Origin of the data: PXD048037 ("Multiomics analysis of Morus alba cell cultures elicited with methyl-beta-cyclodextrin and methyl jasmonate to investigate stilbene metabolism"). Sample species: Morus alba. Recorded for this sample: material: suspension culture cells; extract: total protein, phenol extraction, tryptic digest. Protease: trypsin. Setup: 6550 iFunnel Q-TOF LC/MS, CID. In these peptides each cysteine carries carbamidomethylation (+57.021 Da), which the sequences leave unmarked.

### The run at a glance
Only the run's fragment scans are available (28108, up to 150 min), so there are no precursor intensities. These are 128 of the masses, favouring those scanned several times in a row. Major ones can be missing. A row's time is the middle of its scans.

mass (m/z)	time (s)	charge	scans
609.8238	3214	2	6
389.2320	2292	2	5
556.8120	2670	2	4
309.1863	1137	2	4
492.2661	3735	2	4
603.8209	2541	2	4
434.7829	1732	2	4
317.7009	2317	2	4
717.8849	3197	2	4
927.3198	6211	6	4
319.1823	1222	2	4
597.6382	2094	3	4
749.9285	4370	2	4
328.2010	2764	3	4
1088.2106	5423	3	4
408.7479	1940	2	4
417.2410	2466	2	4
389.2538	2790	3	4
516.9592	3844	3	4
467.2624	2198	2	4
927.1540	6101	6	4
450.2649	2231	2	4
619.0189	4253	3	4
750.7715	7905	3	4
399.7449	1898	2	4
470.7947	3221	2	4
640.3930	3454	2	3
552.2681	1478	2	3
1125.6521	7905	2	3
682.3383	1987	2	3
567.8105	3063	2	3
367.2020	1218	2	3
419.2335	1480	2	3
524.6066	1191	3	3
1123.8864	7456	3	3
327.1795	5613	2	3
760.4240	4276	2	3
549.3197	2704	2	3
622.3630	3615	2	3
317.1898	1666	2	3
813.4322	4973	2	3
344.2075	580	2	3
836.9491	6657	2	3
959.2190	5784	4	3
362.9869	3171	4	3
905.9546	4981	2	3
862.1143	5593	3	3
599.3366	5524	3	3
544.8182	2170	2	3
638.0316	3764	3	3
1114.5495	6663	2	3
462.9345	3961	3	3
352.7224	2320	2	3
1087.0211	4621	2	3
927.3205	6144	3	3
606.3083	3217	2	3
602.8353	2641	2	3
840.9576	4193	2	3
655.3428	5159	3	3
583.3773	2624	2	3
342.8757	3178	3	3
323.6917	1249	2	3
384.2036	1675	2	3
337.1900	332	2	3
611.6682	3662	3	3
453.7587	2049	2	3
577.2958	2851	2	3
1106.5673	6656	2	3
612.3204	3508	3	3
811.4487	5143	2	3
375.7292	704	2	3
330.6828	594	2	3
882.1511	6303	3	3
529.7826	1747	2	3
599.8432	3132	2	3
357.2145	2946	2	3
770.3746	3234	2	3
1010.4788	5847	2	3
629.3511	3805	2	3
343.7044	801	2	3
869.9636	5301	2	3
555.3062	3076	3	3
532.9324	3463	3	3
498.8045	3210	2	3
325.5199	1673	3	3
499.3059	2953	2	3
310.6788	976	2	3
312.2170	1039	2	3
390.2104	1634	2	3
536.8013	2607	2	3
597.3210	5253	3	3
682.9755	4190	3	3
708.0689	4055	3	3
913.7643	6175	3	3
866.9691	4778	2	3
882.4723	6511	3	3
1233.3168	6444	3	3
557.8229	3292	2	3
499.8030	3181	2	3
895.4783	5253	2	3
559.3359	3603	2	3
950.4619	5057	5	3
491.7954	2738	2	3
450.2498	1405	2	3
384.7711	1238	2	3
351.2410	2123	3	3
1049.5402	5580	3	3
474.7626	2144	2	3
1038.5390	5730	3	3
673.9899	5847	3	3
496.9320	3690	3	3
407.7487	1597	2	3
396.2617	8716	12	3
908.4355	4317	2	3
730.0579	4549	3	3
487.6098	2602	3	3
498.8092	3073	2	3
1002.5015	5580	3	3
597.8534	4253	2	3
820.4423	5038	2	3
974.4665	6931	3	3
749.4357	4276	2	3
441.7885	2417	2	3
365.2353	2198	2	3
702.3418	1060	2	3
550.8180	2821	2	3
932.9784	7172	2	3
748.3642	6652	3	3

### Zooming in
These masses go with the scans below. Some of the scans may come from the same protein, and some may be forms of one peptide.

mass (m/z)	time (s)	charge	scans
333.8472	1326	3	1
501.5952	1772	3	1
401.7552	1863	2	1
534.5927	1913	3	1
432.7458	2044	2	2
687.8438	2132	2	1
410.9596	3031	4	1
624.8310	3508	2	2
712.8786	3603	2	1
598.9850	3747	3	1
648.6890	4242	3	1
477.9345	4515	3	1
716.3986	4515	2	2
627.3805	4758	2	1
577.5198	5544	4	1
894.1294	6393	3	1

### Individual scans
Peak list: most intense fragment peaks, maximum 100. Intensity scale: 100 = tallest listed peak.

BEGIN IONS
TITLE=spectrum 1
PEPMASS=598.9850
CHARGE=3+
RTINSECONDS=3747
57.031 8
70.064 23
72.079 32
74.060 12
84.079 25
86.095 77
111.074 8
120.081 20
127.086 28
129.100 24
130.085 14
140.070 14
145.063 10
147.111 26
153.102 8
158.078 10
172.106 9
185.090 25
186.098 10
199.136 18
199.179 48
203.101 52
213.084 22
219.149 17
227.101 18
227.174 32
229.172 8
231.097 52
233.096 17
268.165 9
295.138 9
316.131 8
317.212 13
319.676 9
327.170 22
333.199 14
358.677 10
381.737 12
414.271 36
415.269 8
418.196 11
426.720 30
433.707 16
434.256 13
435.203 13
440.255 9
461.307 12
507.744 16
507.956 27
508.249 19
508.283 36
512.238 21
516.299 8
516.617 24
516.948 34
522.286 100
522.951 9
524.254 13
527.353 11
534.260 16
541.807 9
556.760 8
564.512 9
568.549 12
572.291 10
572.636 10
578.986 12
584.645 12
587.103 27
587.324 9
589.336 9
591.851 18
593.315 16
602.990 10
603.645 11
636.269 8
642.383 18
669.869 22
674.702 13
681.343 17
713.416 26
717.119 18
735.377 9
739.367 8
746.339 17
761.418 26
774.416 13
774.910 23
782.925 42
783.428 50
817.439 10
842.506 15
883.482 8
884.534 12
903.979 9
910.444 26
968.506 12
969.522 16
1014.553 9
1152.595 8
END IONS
Interpreted peaks: immonium P 70.064 | immonium V 72.079 | y1++ 74.060 | immonium K-NH3 84.079 | immonium L/I 86.095 | immonium F 120.081 | y1-NH3+ 130.085 | y1+ 147.111 | a2+ 203.101 | b2-H2O+ 213.084 | b2+ 231.097 | int. LPG 268.165 | y4+ 414.271 | y8-NH3++ 434.256 | y9++ 516.299 | y14+++ 522.286 | y5+ 527.353 | precursor-NH3+++ 593.315 | y6+ 642.383 | y12++ 669.869 | y7+ 713.416 | b7-H2O+ 746.339 | y14-NH3++ 774.416 | y14++ 782.925 | y14++ isotope 783.428 | y8+ 884.534 | y9-NH3+ 1014.553
Proposed peptides:
1. ETPEAHVFK(+43.01)ADLPGLK	probable

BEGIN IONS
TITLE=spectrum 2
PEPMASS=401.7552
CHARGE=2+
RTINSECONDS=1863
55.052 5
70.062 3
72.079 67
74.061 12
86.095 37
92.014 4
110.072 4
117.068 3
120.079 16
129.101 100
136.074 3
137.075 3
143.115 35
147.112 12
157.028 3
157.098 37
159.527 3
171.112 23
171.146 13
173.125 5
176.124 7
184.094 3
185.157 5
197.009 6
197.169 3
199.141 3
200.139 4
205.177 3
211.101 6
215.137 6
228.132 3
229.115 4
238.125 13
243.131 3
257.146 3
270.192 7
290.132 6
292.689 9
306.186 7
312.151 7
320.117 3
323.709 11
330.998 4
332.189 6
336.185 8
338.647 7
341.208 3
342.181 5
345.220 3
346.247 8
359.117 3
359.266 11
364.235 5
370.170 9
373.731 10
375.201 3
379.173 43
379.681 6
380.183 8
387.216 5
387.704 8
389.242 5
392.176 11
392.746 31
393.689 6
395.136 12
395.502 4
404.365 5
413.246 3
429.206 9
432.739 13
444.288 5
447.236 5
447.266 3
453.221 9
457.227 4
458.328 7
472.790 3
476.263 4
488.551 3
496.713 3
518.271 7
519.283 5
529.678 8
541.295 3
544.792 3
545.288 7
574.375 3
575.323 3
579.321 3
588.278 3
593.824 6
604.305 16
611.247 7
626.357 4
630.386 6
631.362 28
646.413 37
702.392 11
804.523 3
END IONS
Interpreted peaks: none made
Proposed peptides: not identified

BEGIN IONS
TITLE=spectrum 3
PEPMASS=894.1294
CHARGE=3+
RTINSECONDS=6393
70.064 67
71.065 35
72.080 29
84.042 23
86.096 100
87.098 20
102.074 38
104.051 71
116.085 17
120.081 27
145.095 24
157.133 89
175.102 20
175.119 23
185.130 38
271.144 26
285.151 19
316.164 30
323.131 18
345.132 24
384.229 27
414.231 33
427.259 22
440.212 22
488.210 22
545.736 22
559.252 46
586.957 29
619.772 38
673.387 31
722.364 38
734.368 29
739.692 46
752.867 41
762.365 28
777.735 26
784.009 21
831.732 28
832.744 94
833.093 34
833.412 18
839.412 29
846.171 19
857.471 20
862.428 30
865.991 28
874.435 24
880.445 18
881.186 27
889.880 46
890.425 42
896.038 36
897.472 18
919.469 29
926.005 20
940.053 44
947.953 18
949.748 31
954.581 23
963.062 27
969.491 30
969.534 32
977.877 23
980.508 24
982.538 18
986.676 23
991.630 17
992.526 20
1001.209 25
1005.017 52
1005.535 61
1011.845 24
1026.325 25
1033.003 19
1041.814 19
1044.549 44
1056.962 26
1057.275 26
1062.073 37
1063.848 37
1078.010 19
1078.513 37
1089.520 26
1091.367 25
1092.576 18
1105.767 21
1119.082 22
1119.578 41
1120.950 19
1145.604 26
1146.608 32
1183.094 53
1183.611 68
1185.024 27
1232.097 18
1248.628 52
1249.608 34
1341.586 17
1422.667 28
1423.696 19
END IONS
Interpreted peaks: immonium V 72.080 | immonium E-H2O 84.042 | immonium L/I 86.096 | immonium L/I isotope 87.098 | immonium M 104.051 | a2+ 157.133 | b2+ 185.130 | int. GLN 285.151 | b3+ 316.164 | int. IMQD 488.210 | b5+ 559.252 | y6+ 673.387 | y23+++ 832.744 | y16++ 862.428 | y18++ 969.491 | y19++ 1005.017 | y9+ 1044.549 | y21++ 1119.082 | y21++ isotope 1119.578 | y10+ 1145.604 | y10+ isotope 1146.608 | y22++ 1183.094 | y23++ 1248.628 | b14+ 1422.667
Proposed peptides:
1. AIMQDLATLTGGEVITEELGLNIEK with a sodium ion in place of a proton (+21.982 Da); the site is not settled	uncertain

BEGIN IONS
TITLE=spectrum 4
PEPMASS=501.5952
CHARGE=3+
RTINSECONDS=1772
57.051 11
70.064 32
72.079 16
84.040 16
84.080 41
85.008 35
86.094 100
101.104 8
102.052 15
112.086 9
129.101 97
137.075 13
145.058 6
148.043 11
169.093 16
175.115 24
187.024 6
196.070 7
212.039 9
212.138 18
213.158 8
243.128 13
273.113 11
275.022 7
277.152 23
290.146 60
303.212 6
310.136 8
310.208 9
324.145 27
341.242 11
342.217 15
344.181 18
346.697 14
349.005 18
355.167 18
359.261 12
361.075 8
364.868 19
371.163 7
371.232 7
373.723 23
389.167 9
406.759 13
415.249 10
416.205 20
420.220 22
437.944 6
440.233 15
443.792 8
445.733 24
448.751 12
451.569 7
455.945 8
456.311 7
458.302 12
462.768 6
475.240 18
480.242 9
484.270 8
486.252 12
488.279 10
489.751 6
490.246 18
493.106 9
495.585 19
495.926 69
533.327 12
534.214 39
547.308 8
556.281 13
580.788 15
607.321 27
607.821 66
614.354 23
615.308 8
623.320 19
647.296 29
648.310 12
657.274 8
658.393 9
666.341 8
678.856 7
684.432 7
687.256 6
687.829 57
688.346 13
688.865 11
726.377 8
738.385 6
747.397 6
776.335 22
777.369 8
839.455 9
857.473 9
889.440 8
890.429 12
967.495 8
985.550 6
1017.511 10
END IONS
Interpreted peaks: immonium V 72.079 | immonium K-NH3 84.080 | immonium L/I 86.094 | immonium R-NH3 112.086 | y2+ 290.146 | b4+ 486.252 | precursor-H2O+++ 495.585 | precursor-NH3+++ 495.926 | y4+ 534.214 | b10++ 607.321 | b5+ 614.354 | y10++ 623.320 | y5+ 647.296 | y11++ 687.829 | y6+ 776.335 | b7-NH3+ 839.455 | y7+ 889.440 | y8+ 1017.511
Proposed peptides:
1. KEEVKIEIEDDR	secure

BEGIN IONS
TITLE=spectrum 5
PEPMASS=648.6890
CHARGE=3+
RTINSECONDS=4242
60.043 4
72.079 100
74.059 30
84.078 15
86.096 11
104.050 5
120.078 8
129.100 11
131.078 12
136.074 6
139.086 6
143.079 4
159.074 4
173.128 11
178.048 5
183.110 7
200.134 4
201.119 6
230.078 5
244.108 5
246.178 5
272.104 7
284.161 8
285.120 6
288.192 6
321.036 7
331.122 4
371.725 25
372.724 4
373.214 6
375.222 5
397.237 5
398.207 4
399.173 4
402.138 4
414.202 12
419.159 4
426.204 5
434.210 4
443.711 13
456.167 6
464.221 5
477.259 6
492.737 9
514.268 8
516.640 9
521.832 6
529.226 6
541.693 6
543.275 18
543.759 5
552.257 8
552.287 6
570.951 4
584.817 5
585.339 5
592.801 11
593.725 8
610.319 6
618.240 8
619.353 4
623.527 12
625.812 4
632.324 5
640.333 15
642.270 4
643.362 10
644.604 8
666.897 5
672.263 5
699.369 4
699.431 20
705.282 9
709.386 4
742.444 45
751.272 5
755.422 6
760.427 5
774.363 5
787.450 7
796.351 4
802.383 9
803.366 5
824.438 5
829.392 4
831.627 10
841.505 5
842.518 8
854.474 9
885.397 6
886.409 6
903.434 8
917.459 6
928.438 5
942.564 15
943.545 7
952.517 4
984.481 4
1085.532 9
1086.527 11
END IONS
Interpreted peaks: immonium S 60.043 | immonium V 72.079 | y1++ 74.059 | immonium L/I 86.096 | immonium M 104.050 | b2+ 159.074 | y2+ 246.178 | b3-H2O+ 272.104 | y6++ 371.725 | y3+ 375.222 | b4+ 419.159 | b7-NH3+ 672.263 | y6+ 742.444 | b8+ 802.383 | y7+ 841.505 | b9-H2O+ 885.397 | b9-NH3+ 886.409 | b9+ 903.434 | y8+ 942.564 | b10-H2O+ 984.481 | b11-H2O+ 1085.532 | b11-NH3+ 1086.527
Proposed peptides:
1. ASMENGVLTVTVPK(+43.01)VEVK	probable

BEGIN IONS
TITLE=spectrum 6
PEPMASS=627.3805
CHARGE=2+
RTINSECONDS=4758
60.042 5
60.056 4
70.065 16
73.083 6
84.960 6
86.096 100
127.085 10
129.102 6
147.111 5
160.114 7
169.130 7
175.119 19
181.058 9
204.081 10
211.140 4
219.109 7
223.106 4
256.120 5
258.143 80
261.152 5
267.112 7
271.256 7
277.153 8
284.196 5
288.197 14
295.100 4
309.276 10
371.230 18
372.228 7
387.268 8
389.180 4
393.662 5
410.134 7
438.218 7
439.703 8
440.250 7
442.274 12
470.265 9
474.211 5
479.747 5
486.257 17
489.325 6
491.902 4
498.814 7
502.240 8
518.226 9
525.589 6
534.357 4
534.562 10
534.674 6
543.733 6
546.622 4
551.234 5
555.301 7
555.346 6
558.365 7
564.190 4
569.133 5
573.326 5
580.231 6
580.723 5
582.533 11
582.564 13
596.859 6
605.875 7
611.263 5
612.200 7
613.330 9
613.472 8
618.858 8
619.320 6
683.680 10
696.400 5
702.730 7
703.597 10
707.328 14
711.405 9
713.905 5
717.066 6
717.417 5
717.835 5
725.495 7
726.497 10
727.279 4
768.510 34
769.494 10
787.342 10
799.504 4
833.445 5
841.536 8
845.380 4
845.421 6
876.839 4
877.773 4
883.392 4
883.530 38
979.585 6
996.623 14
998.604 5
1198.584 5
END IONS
Interpreted peaks: immonium P 70.065 | immonium L/I 86.096 | y1+ 175.119 | b3+ 258.143 | int. GII 284.196 | y2+ 288.197 | b4+ 371.230 | y3+ 387.268 | y7++ 442.274 | b5+ 486.257 | y8++ 498.814 | y9++ 555.346 | y4+ 558.365 | precursor-NH3++ 618.858 | b7+ 696.400 | y6+ 768.510 | y7+ 883.530 | y8-NH3+ 979.585 | y8+ 996.623
Proposed peptides:
1. SGIIDPLK(+43.01)VIR	probable

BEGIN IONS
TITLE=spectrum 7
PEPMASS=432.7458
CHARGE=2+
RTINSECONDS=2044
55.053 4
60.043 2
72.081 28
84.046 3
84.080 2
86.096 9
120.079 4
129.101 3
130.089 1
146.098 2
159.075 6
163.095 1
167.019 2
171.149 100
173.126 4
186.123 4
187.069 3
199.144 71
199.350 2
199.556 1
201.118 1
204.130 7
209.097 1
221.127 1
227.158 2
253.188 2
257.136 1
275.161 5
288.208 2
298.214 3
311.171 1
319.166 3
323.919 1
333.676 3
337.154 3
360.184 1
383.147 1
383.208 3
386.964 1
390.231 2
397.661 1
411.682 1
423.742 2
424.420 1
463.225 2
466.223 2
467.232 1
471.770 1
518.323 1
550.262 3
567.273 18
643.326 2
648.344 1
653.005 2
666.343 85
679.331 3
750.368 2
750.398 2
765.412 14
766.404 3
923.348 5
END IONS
Interpreted peaks: immonium V 72.081 | immonium K-NH3 84.080 | immonium F 120.079 | y1-H2O+ 129.101 | a2+ 171.149 | y2-H2O+ 186.123 | b2+ 199.144 | b3+ 298.214 | y3+ 319.166 | y6++ 333.676 | y7++ 383.208 | precursor-H2O++ 423.742 | y4+ 466.223 | y5+ 567.273 | y6-H2O+ 648.344 | y6+ 666.343 | y7+ 765.412
Proposed peptides:
1. VVVTFDGK	secure

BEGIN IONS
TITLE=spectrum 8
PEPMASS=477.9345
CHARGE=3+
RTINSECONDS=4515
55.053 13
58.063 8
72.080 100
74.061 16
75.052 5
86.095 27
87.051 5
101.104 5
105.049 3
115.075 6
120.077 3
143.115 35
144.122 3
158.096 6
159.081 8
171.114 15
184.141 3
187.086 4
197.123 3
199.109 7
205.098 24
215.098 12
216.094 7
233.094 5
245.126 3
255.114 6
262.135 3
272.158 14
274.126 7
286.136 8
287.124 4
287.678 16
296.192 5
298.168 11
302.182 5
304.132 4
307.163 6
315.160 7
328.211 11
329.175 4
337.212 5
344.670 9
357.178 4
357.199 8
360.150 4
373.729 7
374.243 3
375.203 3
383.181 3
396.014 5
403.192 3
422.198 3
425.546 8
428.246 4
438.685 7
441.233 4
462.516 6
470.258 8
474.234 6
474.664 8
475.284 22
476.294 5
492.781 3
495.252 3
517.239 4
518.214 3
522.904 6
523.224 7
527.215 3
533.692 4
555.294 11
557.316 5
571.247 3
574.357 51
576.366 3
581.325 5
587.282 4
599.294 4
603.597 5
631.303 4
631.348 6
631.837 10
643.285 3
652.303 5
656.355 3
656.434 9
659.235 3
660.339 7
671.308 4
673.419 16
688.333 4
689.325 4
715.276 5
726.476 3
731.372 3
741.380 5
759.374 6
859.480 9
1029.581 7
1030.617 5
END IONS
Interpreted peaks: immonium V 72.080 | y1++ 74.061 | immonium L/I 86.095 | a2+ 143.115 | b2+ 171.114 | int. TM-CO 205.098 | int. TM 233.094 | b3+ 272.158 | int. AVD 286.136 | y5++ 287.678 | int. TMA 304.132 | y6-H2O++ 328.211 | y6++ 337.212 | y3+ 374.243 | a4+ 375.203 | b4+ 403.192 | int. VTNL 428.246 | b5+ 474.234 | y4+ 475.284 | b6-H2O+ 555.294 | y5-NH3+ 557.316 | y5+ 574.357 | y12++ 631.348 | a7+ 660.339 | y6+ 673.419 | b7+ 688.333 | a8+ 731.372 | b8+ 759.374 | y8+ 859.480 | y10+ 1029.581
Proposed peptides:
1. GITMAVDAVVTNLK	secure

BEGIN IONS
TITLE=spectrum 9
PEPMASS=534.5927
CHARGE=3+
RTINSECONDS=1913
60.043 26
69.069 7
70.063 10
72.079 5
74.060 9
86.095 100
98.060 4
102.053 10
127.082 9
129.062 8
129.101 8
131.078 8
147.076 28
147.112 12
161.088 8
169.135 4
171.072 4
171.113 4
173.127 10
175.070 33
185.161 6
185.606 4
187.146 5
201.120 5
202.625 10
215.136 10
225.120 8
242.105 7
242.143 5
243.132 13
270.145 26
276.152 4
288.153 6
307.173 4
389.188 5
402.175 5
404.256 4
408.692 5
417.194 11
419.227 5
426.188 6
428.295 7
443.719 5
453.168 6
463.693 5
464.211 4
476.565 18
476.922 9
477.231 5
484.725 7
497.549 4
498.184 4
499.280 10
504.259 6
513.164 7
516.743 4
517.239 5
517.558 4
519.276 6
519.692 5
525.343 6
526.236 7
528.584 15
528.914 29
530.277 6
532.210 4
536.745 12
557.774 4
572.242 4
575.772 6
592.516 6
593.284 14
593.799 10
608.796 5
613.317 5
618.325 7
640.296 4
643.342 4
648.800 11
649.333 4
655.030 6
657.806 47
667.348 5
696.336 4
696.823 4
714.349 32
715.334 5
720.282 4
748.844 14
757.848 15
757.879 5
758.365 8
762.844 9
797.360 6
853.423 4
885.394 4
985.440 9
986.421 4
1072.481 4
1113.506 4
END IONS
Interpreted peaks: y1++ 74.060 | immonium L/I 86.095 | immonium E 102.053 | y1-H2O+ 129.101 | a2+ 147.076 | y1+ 147.112 | b2+ 175.070 | y3++ 202.625 | int. IE-CO 215.136 | int. IE 243.132 | b3-H2O+ 270.145 | y2+ 276.152 | b3+ 288.153 | y3+ 404.256 | b4+ 417.194 | y12+++ 476.565 | y4+ 519.276 | precursor-H2O+++ 528.584 | precursor-NH3+++ 528.914 | b5+ 530.277 | y9++ 536.745 | y10++ 593.284 | y11-H2O++ 648.800 | y11++ 657.806 | y12++ 714.349 | y13++ 757.879 | y6+ 797.360 | y8+ 985.440 | y9+ 1072.481
Proposed peptides:
1. SSIELSTSDYDKEK	secure

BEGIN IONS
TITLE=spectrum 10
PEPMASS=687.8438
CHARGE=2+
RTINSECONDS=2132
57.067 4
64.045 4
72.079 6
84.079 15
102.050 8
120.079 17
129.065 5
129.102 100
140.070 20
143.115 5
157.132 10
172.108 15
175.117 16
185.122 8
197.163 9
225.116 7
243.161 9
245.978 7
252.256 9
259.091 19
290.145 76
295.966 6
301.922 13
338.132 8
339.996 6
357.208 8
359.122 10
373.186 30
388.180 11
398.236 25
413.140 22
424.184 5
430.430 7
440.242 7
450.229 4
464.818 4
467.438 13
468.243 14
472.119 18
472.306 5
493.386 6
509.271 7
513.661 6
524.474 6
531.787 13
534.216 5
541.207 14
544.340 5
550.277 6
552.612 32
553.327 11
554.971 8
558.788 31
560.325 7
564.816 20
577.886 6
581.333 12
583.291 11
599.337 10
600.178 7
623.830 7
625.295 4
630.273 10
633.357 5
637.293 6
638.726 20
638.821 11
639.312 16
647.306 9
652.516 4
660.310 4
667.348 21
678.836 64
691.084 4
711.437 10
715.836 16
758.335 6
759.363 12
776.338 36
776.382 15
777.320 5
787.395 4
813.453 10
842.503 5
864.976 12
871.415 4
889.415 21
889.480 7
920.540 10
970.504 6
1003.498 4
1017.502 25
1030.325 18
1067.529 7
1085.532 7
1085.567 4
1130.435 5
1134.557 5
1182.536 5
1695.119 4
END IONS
Compared with scan 4, the neutral mass is about 128.09 Da lighter. Shared peaks include scan 4's y2+, y4+, y5+, y6+ and y8+.
Interpreted peaks: immonium V 72.079 | y1+ 175.117 | b2+ 259.091 | y2+ 290.145 | b4-H2O+ 468.243 | y8++ 509.271 | y4+ 534.216 | y9-NH3++ 550.277 | y9++ 558.788 | b5-H2O+ 581.333 | b5+ 599.337 | y5-NH3+ 630.273 | y5+ 647.306 | precursor-H2O++ 678.836 | y6-H2O+ 758.335 | y6+ 776.338 | y7-H2O+ 871.415 | y7+ 889.415 | b8+ 970.504 | y8+ 1017.502 | b9-H2O+ 1067.529 | b9+ 1085.532 | b10-H2O+ 1182.536
Proposed peptides:
1. EEVKIEIEDDR	secure

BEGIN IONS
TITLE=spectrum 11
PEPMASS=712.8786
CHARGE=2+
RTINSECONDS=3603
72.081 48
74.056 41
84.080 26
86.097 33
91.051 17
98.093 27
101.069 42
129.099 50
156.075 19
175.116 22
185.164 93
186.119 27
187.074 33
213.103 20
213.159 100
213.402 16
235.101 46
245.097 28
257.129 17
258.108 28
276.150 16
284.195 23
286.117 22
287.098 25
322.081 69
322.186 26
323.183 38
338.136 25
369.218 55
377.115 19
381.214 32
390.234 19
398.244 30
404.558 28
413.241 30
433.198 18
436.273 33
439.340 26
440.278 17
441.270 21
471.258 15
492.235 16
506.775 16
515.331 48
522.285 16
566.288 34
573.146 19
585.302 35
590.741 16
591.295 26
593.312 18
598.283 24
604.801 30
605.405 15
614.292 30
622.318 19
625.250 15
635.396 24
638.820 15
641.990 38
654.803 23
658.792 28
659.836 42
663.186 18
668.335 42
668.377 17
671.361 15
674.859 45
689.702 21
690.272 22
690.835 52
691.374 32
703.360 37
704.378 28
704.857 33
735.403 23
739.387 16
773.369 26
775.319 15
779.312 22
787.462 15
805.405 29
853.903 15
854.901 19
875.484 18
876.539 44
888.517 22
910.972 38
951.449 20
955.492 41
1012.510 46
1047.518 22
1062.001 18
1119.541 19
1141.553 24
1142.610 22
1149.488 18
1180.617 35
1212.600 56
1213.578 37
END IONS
Interpreted peaks: immonium V 72.081 | immonium L/I 86.097 | y1+ 175.116 | a2+ 185.164 | b2+ 213.159 | int. AEG 258.108 | b3+ 284.195 | y2+ 322.186 | b4+ 413.241 | y10-NH3++ 598.283 | y5+ 735.403 | y7+ 955.492 | y8+ 1012.510 | y9+ 1141.553 | y10+ 1212.600
Proposed peptides:
1. VLAEGGYEK(+43.01)IFR	probable

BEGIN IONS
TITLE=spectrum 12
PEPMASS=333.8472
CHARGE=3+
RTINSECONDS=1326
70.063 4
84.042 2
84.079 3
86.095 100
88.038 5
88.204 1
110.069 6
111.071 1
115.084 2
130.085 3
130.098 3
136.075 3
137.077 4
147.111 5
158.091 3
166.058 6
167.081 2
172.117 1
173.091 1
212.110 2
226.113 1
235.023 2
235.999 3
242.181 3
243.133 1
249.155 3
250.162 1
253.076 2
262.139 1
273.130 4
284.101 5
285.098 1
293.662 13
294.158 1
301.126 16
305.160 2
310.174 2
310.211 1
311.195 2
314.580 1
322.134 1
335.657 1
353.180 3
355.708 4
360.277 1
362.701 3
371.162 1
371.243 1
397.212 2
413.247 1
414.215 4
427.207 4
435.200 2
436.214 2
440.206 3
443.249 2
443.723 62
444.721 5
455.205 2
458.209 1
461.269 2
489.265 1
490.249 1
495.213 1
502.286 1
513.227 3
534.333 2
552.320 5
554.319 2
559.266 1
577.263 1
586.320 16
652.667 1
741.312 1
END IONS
Interpreted peaks: immonium P 70.063 | immonium K-NH3 84.079 | immonium L/I 86.095 | immonium D 88.038 | immonium H 110.069 | y1-NH3+ 130.085 | immonium Y 136.075 | y1+ 147.111 | a2+ 249.155 | y2+ 262.139 | y5++ 293.662 | int. YH 301.126 | b3+ 414.215 | b7++ 427.207 | y7++ 443.723 | y4+ 489.265 | y5+ 586.320
Proposed peptides:
1. IYHPNIDK	probable

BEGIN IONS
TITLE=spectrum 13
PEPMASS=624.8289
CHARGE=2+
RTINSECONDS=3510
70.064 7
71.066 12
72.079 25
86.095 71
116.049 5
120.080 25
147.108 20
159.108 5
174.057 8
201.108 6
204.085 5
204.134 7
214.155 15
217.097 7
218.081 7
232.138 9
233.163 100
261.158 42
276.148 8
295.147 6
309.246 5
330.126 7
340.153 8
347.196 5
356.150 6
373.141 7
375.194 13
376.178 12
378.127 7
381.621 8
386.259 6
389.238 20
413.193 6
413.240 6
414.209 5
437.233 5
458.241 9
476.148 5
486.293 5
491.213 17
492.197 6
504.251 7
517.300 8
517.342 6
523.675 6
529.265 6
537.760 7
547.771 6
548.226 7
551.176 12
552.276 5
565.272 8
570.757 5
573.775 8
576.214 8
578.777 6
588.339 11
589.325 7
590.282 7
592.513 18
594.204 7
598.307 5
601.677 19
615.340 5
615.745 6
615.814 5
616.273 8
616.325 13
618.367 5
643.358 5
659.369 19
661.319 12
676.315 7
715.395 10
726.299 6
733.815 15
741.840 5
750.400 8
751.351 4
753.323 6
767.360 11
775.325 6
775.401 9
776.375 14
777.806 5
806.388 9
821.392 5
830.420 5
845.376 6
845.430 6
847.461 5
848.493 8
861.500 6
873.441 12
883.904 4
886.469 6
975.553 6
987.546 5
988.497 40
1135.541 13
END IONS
Interpreted peaks: immonium V 72.079 | immonium L/I 86.095 | immonium F 120.080 | a2+ 233.163 | b2+ 261.158 | int. FDD 378.127 | y3+ 389.238 | y8++ 437.233 | b4+ 491.213 | y4+ 517.300 | y5+ 588.339 | b5+ 590.282 | precursor-H2O++ 615.814 | precursor-NH3++ 616.325 | y6+ 659.369 | b6+ 661.319 | y9+ 988.497 | y10+ 1135.541
Proposed peptides:
1. LFDDVAAQLEK	secure

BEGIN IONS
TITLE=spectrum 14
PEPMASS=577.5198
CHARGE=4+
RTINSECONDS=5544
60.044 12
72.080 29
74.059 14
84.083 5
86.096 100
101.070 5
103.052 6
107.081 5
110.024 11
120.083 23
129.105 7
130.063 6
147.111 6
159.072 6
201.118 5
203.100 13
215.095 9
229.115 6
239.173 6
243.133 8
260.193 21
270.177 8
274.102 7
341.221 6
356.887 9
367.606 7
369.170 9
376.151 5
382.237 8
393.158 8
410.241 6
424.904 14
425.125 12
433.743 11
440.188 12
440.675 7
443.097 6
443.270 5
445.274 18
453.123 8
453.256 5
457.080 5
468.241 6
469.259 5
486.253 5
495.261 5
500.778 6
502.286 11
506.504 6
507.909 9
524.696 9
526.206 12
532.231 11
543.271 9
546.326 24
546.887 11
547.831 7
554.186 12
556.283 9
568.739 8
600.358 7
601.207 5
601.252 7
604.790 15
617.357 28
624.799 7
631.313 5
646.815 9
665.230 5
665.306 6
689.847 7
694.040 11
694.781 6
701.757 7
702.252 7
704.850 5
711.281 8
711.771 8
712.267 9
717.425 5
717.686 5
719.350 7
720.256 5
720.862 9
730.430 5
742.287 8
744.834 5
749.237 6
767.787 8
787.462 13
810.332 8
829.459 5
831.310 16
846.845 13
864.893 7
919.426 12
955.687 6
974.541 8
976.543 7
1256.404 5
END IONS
Interpreted peaks: none made
Proposed peptides: not identified

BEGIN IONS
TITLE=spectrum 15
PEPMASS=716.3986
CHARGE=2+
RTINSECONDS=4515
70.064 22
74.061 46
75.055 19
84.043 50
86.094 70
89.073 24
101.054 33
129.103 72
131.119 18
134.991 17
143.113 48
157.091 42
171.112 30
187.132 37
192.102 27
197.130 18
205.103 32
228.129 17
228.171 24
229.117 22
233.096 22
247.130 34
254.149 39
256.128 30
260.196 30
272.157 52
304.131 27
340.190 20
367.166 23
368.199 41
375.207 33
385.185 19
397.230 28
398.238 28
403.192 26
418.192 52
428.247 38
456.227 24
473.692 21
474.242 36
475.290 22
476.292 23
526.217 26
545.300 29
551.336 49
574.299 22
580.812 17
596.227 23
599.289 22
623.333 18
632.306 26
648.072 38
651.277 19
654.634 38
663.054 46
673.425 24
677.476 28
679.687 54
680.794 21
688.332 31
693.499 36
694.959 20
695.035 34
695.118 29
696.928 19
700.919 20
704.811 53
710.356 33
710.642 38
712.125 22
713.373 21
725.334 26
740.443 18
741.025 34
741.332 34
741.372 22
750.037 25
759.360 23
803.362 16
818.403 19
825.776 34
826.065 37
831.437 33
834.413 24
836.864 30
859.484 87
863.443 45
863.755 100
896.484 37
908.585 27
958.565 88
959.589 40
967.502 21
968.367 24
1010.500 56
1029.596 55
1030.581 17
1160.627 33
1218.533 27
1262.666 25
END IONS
Same neutral mass as scan 8, in a different charge state and at about the same time. Recurring here: scan 8's b3+, b5+, b7+, b8+, y4+, y6+, y8+ and y10+.
Interpreted peaks: immonium T 74.061 | immonium L/I 86.094 | y1-H2O+ 129.103 | b2+ 171.112 | b3-H2O+ 254.149 | y2+ 260.196 | b3+ 272.157 | int. TMA 304.131 | b4-H2O+ 385.185 | int. VTNL 428.247 | b5-H2O+ 456.227 | b5+ 474.242 | y4+ 475.290 | y11++ 580.812 | y6+ 673.425 | b7+ 688.332 | b8-H2O+ 741.372 | b8+ 759.360 | y8+ 859.484 | y9+ 958.565 | y10+ 1029.596 | y11+ 1160.627
Proposed peptides:
1. GITMAVDAVVTNLK	secure

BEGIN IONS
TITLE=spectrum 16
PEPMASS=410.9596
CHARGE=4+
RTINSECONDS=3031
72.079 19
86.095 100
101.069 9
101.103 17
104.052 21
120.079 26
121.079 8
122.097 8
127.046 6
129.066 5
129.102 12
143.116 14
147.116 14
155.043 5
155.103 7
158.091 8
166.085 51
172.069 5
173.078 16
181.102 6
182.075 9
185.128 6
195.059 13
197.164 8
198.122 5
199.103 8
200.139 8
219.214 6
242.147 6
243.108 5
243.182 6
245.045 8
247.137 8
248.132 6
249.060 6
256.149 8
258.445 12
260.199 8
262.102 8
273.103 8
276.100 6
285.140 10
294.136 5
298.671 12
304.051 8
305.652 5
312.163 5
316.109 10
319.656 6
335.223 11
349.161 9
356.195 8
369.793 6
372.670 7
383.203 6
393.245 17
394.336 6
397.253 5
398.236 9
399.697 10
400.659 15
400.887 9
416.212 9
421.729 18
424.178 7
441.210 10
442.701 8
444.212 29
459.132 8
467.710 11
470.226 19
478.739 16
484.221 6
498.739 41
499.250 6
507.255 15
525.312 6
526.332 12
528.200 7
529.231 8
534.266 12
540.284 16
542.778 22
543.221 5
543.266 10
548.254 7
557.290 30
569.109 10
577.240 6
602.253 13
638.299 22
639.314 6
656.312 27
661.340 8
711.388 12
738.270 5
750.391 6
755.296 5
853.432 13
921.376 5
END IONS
Interpreted peaks: immonium L/I 86.095 | immonium Q 101.069 | immonium M 104.052 | y1-H2O+ 129.102 | b2+ 200.139 | int. AGN 243.108 | y2+ 260.199 | y5++ 356.195 | y3+ 397.253 | a4+ 416.212 | y6++ 421.729 | b4+ 444.212 | y7-NH3++ 470.226 | y7++ 478.739 | y8-NH3++ 498.739 | y8++ 507.255 | y4+ 525.312 | y9-NH3++ 534.266 | y9++ 542.778 | b5+ 557.290 | y5+ 711.388
Proposed peptides:
1. KAEDLAGNMWQHLK	secure

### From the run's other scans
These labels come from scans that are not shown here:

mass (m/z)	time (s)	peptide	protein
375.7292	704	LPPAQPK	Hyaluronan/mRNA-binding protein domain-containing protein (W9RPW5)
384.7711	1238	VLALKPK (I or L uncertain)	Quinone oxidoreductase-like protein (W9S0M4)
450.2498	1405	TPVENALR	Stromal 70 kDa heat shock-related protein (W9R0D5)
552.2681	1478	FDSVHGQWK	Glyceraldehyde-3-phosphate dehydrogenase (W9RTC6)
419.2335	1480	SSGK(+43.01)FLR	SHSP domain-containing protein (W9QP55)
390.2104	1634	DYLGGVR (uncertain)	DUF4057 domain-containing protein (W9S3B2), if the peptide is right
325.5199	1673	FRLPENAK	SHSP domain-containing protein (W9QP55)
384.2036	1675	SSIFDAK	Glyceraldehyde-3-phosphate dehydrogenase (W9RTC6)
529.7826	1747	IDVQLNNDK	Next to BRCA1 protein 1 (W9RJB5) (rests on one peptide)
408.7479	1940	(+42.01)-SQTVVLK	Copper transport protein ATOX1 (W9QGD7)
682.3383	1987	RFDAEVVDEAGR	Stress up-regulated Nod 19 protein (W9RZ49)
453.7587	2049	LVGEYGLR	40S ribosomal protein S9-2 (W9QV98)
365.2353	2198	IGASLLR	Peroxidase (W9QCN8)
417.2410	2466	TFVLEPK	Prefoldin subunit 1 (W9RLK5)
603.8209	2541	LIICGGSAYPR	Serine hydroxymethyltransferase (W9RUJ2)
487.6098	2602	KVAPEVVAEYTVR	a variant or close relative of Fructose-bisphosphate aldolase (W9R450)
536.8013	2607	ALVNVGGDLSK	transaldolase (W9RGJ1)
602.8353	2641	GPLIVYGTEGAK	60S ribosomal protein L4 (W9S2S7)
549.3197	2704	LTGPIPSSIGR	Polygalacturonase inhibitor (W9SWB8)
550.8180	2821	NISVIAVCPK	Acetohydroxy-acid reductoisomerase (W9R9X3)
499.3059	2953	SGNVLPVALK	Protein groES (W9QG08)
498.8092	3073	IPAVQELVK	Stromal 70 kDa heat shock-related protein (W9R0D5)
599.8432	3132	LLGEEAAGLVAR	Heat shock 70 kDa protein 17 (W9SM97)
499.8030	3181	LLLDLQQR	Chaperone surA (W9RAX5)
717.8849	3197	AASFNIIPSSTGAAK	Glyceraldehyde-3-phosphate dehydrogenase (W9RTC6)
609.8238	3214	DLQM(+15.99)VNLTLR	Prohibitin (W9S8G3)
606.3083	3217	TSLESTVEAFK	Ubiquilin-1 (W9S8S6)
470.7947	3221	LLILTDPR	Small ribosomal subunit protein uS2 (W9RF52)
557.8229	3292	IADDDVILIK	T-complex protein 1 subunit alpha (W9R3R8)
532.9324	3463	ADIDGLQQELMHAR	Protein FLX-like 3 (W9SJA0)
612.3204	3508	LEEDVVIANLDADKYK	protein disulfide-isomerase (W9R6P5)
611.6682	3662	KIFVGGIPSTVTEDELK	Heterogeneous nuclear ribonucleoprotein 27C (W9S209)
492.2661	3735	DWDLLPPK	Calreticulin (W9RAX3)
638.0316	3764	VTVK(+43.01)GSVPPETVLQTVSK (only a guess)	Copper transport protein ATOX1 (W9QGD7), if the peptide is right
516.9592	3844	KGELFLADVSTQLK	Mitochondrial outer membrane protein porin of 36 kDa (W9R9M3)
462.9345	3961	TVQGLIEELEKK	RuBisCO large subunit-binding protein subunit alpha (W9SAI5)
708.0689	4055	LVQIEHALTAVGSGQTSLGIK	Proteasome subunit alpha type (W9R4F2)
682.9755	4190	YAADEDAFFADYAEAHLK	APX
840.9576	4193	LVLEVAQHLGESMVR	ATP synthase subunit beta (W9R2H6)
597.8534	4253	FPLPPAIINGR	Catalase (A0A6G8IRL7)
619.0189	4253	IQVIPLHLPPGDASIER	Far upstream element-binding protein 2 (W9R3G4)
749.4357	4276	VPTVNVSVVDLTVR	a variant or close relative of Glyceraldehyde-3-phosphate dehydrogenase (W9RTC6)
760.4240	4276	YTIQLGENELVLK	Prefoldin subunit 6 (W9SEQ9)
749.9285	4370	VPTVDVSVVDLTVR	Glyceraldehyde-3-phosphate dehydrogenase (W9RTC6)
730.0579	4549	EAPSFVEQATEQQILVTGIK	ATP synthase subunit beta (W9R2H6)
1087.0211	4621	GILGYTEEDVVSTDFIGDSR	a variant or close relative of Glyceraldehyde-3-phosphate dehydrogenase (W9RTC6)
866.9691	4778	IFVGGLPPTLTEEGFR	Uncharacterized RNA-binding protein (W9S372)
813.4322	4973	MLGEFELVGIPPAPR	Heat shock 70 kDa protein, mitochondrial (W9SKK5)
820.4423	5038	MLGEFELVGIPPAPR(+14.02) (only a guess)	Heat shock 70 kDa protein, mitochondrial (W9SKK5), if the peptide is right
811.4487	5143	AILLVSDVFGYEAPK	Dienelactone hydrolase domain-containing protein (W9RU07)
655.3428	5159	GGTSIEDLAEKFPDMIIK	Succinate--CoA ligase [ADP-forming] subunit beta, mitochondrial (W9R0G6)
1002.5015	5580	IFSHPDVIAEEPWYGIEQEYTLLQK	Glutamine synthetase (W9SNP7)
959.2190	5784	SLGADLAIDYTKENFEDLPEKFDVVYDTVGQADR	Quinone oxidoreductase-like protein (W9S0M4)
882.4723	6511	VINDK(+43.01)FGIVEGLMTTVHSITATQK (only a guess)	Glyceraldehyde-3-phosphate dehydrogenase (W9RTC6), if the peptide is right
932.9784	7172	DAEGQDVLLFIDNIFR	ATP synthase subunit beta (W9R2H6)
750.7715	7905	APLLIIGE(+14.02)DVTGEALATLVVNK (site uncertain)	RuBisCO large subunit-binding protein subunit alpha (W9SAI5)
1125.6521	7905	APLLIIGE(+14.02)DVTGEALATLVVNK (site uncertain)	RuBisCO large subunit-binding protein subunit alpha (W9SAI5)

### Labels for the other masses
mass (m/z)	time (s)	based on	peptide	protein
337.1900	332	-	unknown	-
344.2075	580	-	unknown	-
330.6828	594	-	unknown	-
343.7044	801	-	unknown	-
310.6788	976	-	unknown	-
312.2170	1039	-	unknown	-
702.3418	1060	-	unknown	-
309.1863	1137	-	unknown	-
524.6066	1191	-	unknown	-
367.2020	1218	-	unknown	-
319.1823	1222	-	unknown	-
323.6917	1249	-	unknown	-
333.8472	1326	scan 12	IYHPNIDK	E2 ubiquitin-conjugating enzyme (W9RHZ4)
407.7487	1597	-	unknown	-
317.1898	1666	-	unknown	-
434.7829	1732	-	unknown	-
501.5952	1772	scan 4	KEEVKIEIEDDR	SHSP domain-containing protein (W9R7P7)
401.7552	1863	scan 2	unknown	-
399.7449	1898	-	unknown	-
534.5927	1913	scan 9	SSIELSTSDYDKEK	Chaperonin CPN60-2 (W9SB24)
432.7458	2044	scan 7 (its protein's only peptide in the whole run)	VVVTFDGK	Cyanate hydratase (W9QZT0) (rests on one peptide)
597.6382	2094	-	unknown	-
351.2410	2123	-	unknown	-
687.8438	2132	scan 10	EEVKIEIEDDR	SHSP domain-containing protein (W9R7P7)
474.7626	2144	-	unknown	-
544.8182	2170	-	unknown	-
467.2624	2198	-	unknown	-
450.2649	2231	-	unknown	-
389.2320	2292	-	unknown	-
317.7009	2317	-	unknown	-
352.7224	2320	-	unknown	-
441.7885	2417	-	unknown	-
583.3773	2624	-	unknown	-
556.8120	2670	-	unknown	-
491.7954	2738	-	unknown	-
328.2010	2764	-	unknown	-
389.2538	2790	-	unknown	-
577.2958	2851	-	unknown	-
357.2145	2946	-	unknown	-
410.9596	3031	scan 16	KAEDLAGNMWQHLK	GRAM domain-containing protein (W9R7Z9)
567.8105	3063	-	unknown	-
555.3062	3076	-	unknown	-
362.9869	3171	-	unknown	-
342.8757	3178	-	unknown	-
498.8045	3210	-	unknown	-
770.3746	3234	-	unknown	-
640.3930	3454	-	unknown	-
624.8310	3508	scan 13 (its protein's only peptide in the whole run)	LFDDVAAQLEK	Arginine and glutamate-rich protein 1 (W9RJ36) (rests on one peptide)
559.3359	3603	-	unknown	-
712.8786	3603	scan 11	VLAEGGYEK(+43.01)IFR	GRAM domain-containing protein (W9R7Z9)
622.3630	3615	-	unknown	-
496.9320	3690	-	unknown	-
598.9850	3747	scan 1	ETPEAHVFK(+43.01)ADLPGLK	SHSP domain-containing protein (W9R7P7)
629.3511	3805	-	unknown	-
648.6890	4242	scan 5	ASMENGVLTVTVPK(+43.01)VEVK	SHSP domain-containing protein (W9R7P7)
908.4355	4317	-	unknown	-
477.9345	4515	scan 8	GITMAVDAVVTNLK	Chaperonin CPN60-2 (W9SB24)
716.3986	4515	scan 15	GITMAVDAVVTNLK	Chaperonin CPN60-2 (W9SB24)
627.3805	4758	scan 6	SGIIDPLK(+43.01)VIR	Chaperonin CPN60-2 (W9SB24)
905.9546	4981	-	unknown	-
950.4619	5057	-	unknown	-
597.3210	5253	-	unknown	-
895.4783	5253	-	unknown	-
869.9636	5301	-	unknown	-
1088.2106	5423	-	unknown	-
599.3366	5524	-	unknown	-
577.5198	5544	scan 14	unknown	-
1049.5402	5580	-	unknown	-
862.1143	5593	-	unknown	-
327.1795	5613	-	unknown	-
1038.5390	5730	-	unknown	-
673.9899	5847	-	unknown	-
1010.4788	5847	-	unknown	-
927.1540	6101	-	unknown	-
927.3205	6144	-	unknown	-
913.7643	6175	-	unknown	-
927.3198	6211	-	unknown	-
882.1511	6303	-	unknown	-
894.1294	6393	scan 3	AIMQDLATLTGGEVITEELGLNIEK + a sodium ion in place of a proton (+21.982 Da) (site open) (only a guess)	Chaperonin CPN60-2 (W9SB24), if the peptide is right
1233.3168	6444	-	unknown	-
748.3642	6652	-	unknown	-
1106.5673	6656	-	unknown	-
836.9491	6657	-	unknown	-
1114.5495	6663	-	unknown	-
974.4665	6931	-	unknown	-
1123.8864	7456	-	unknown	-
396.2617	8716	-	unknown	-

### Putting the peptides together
- Scans 1, 4, 5 and 10: 4 peptides of SHSP domain-containing protein (L484_000756, W9R7P7, Morus notabilis). These scans cover residues 55-82 and 128-145 of its 156 residues.
- Scans 6, 8, 9 and 15: 3 peptides of Chaperonin CPN60-2 (L484_015157, W9SB24, Morus notabilis). These scans cover residues 150-163, 382-395 and 523-533 of its 574 residues. Scan 3 may belong here too.
- Scans 11 and 16: 2 peptides of GRAM domain-containing protein (L484_026039, W9R7Z9, Morus notabilis). These scans cover residues 144-157 and 176-187 of its 305 residues.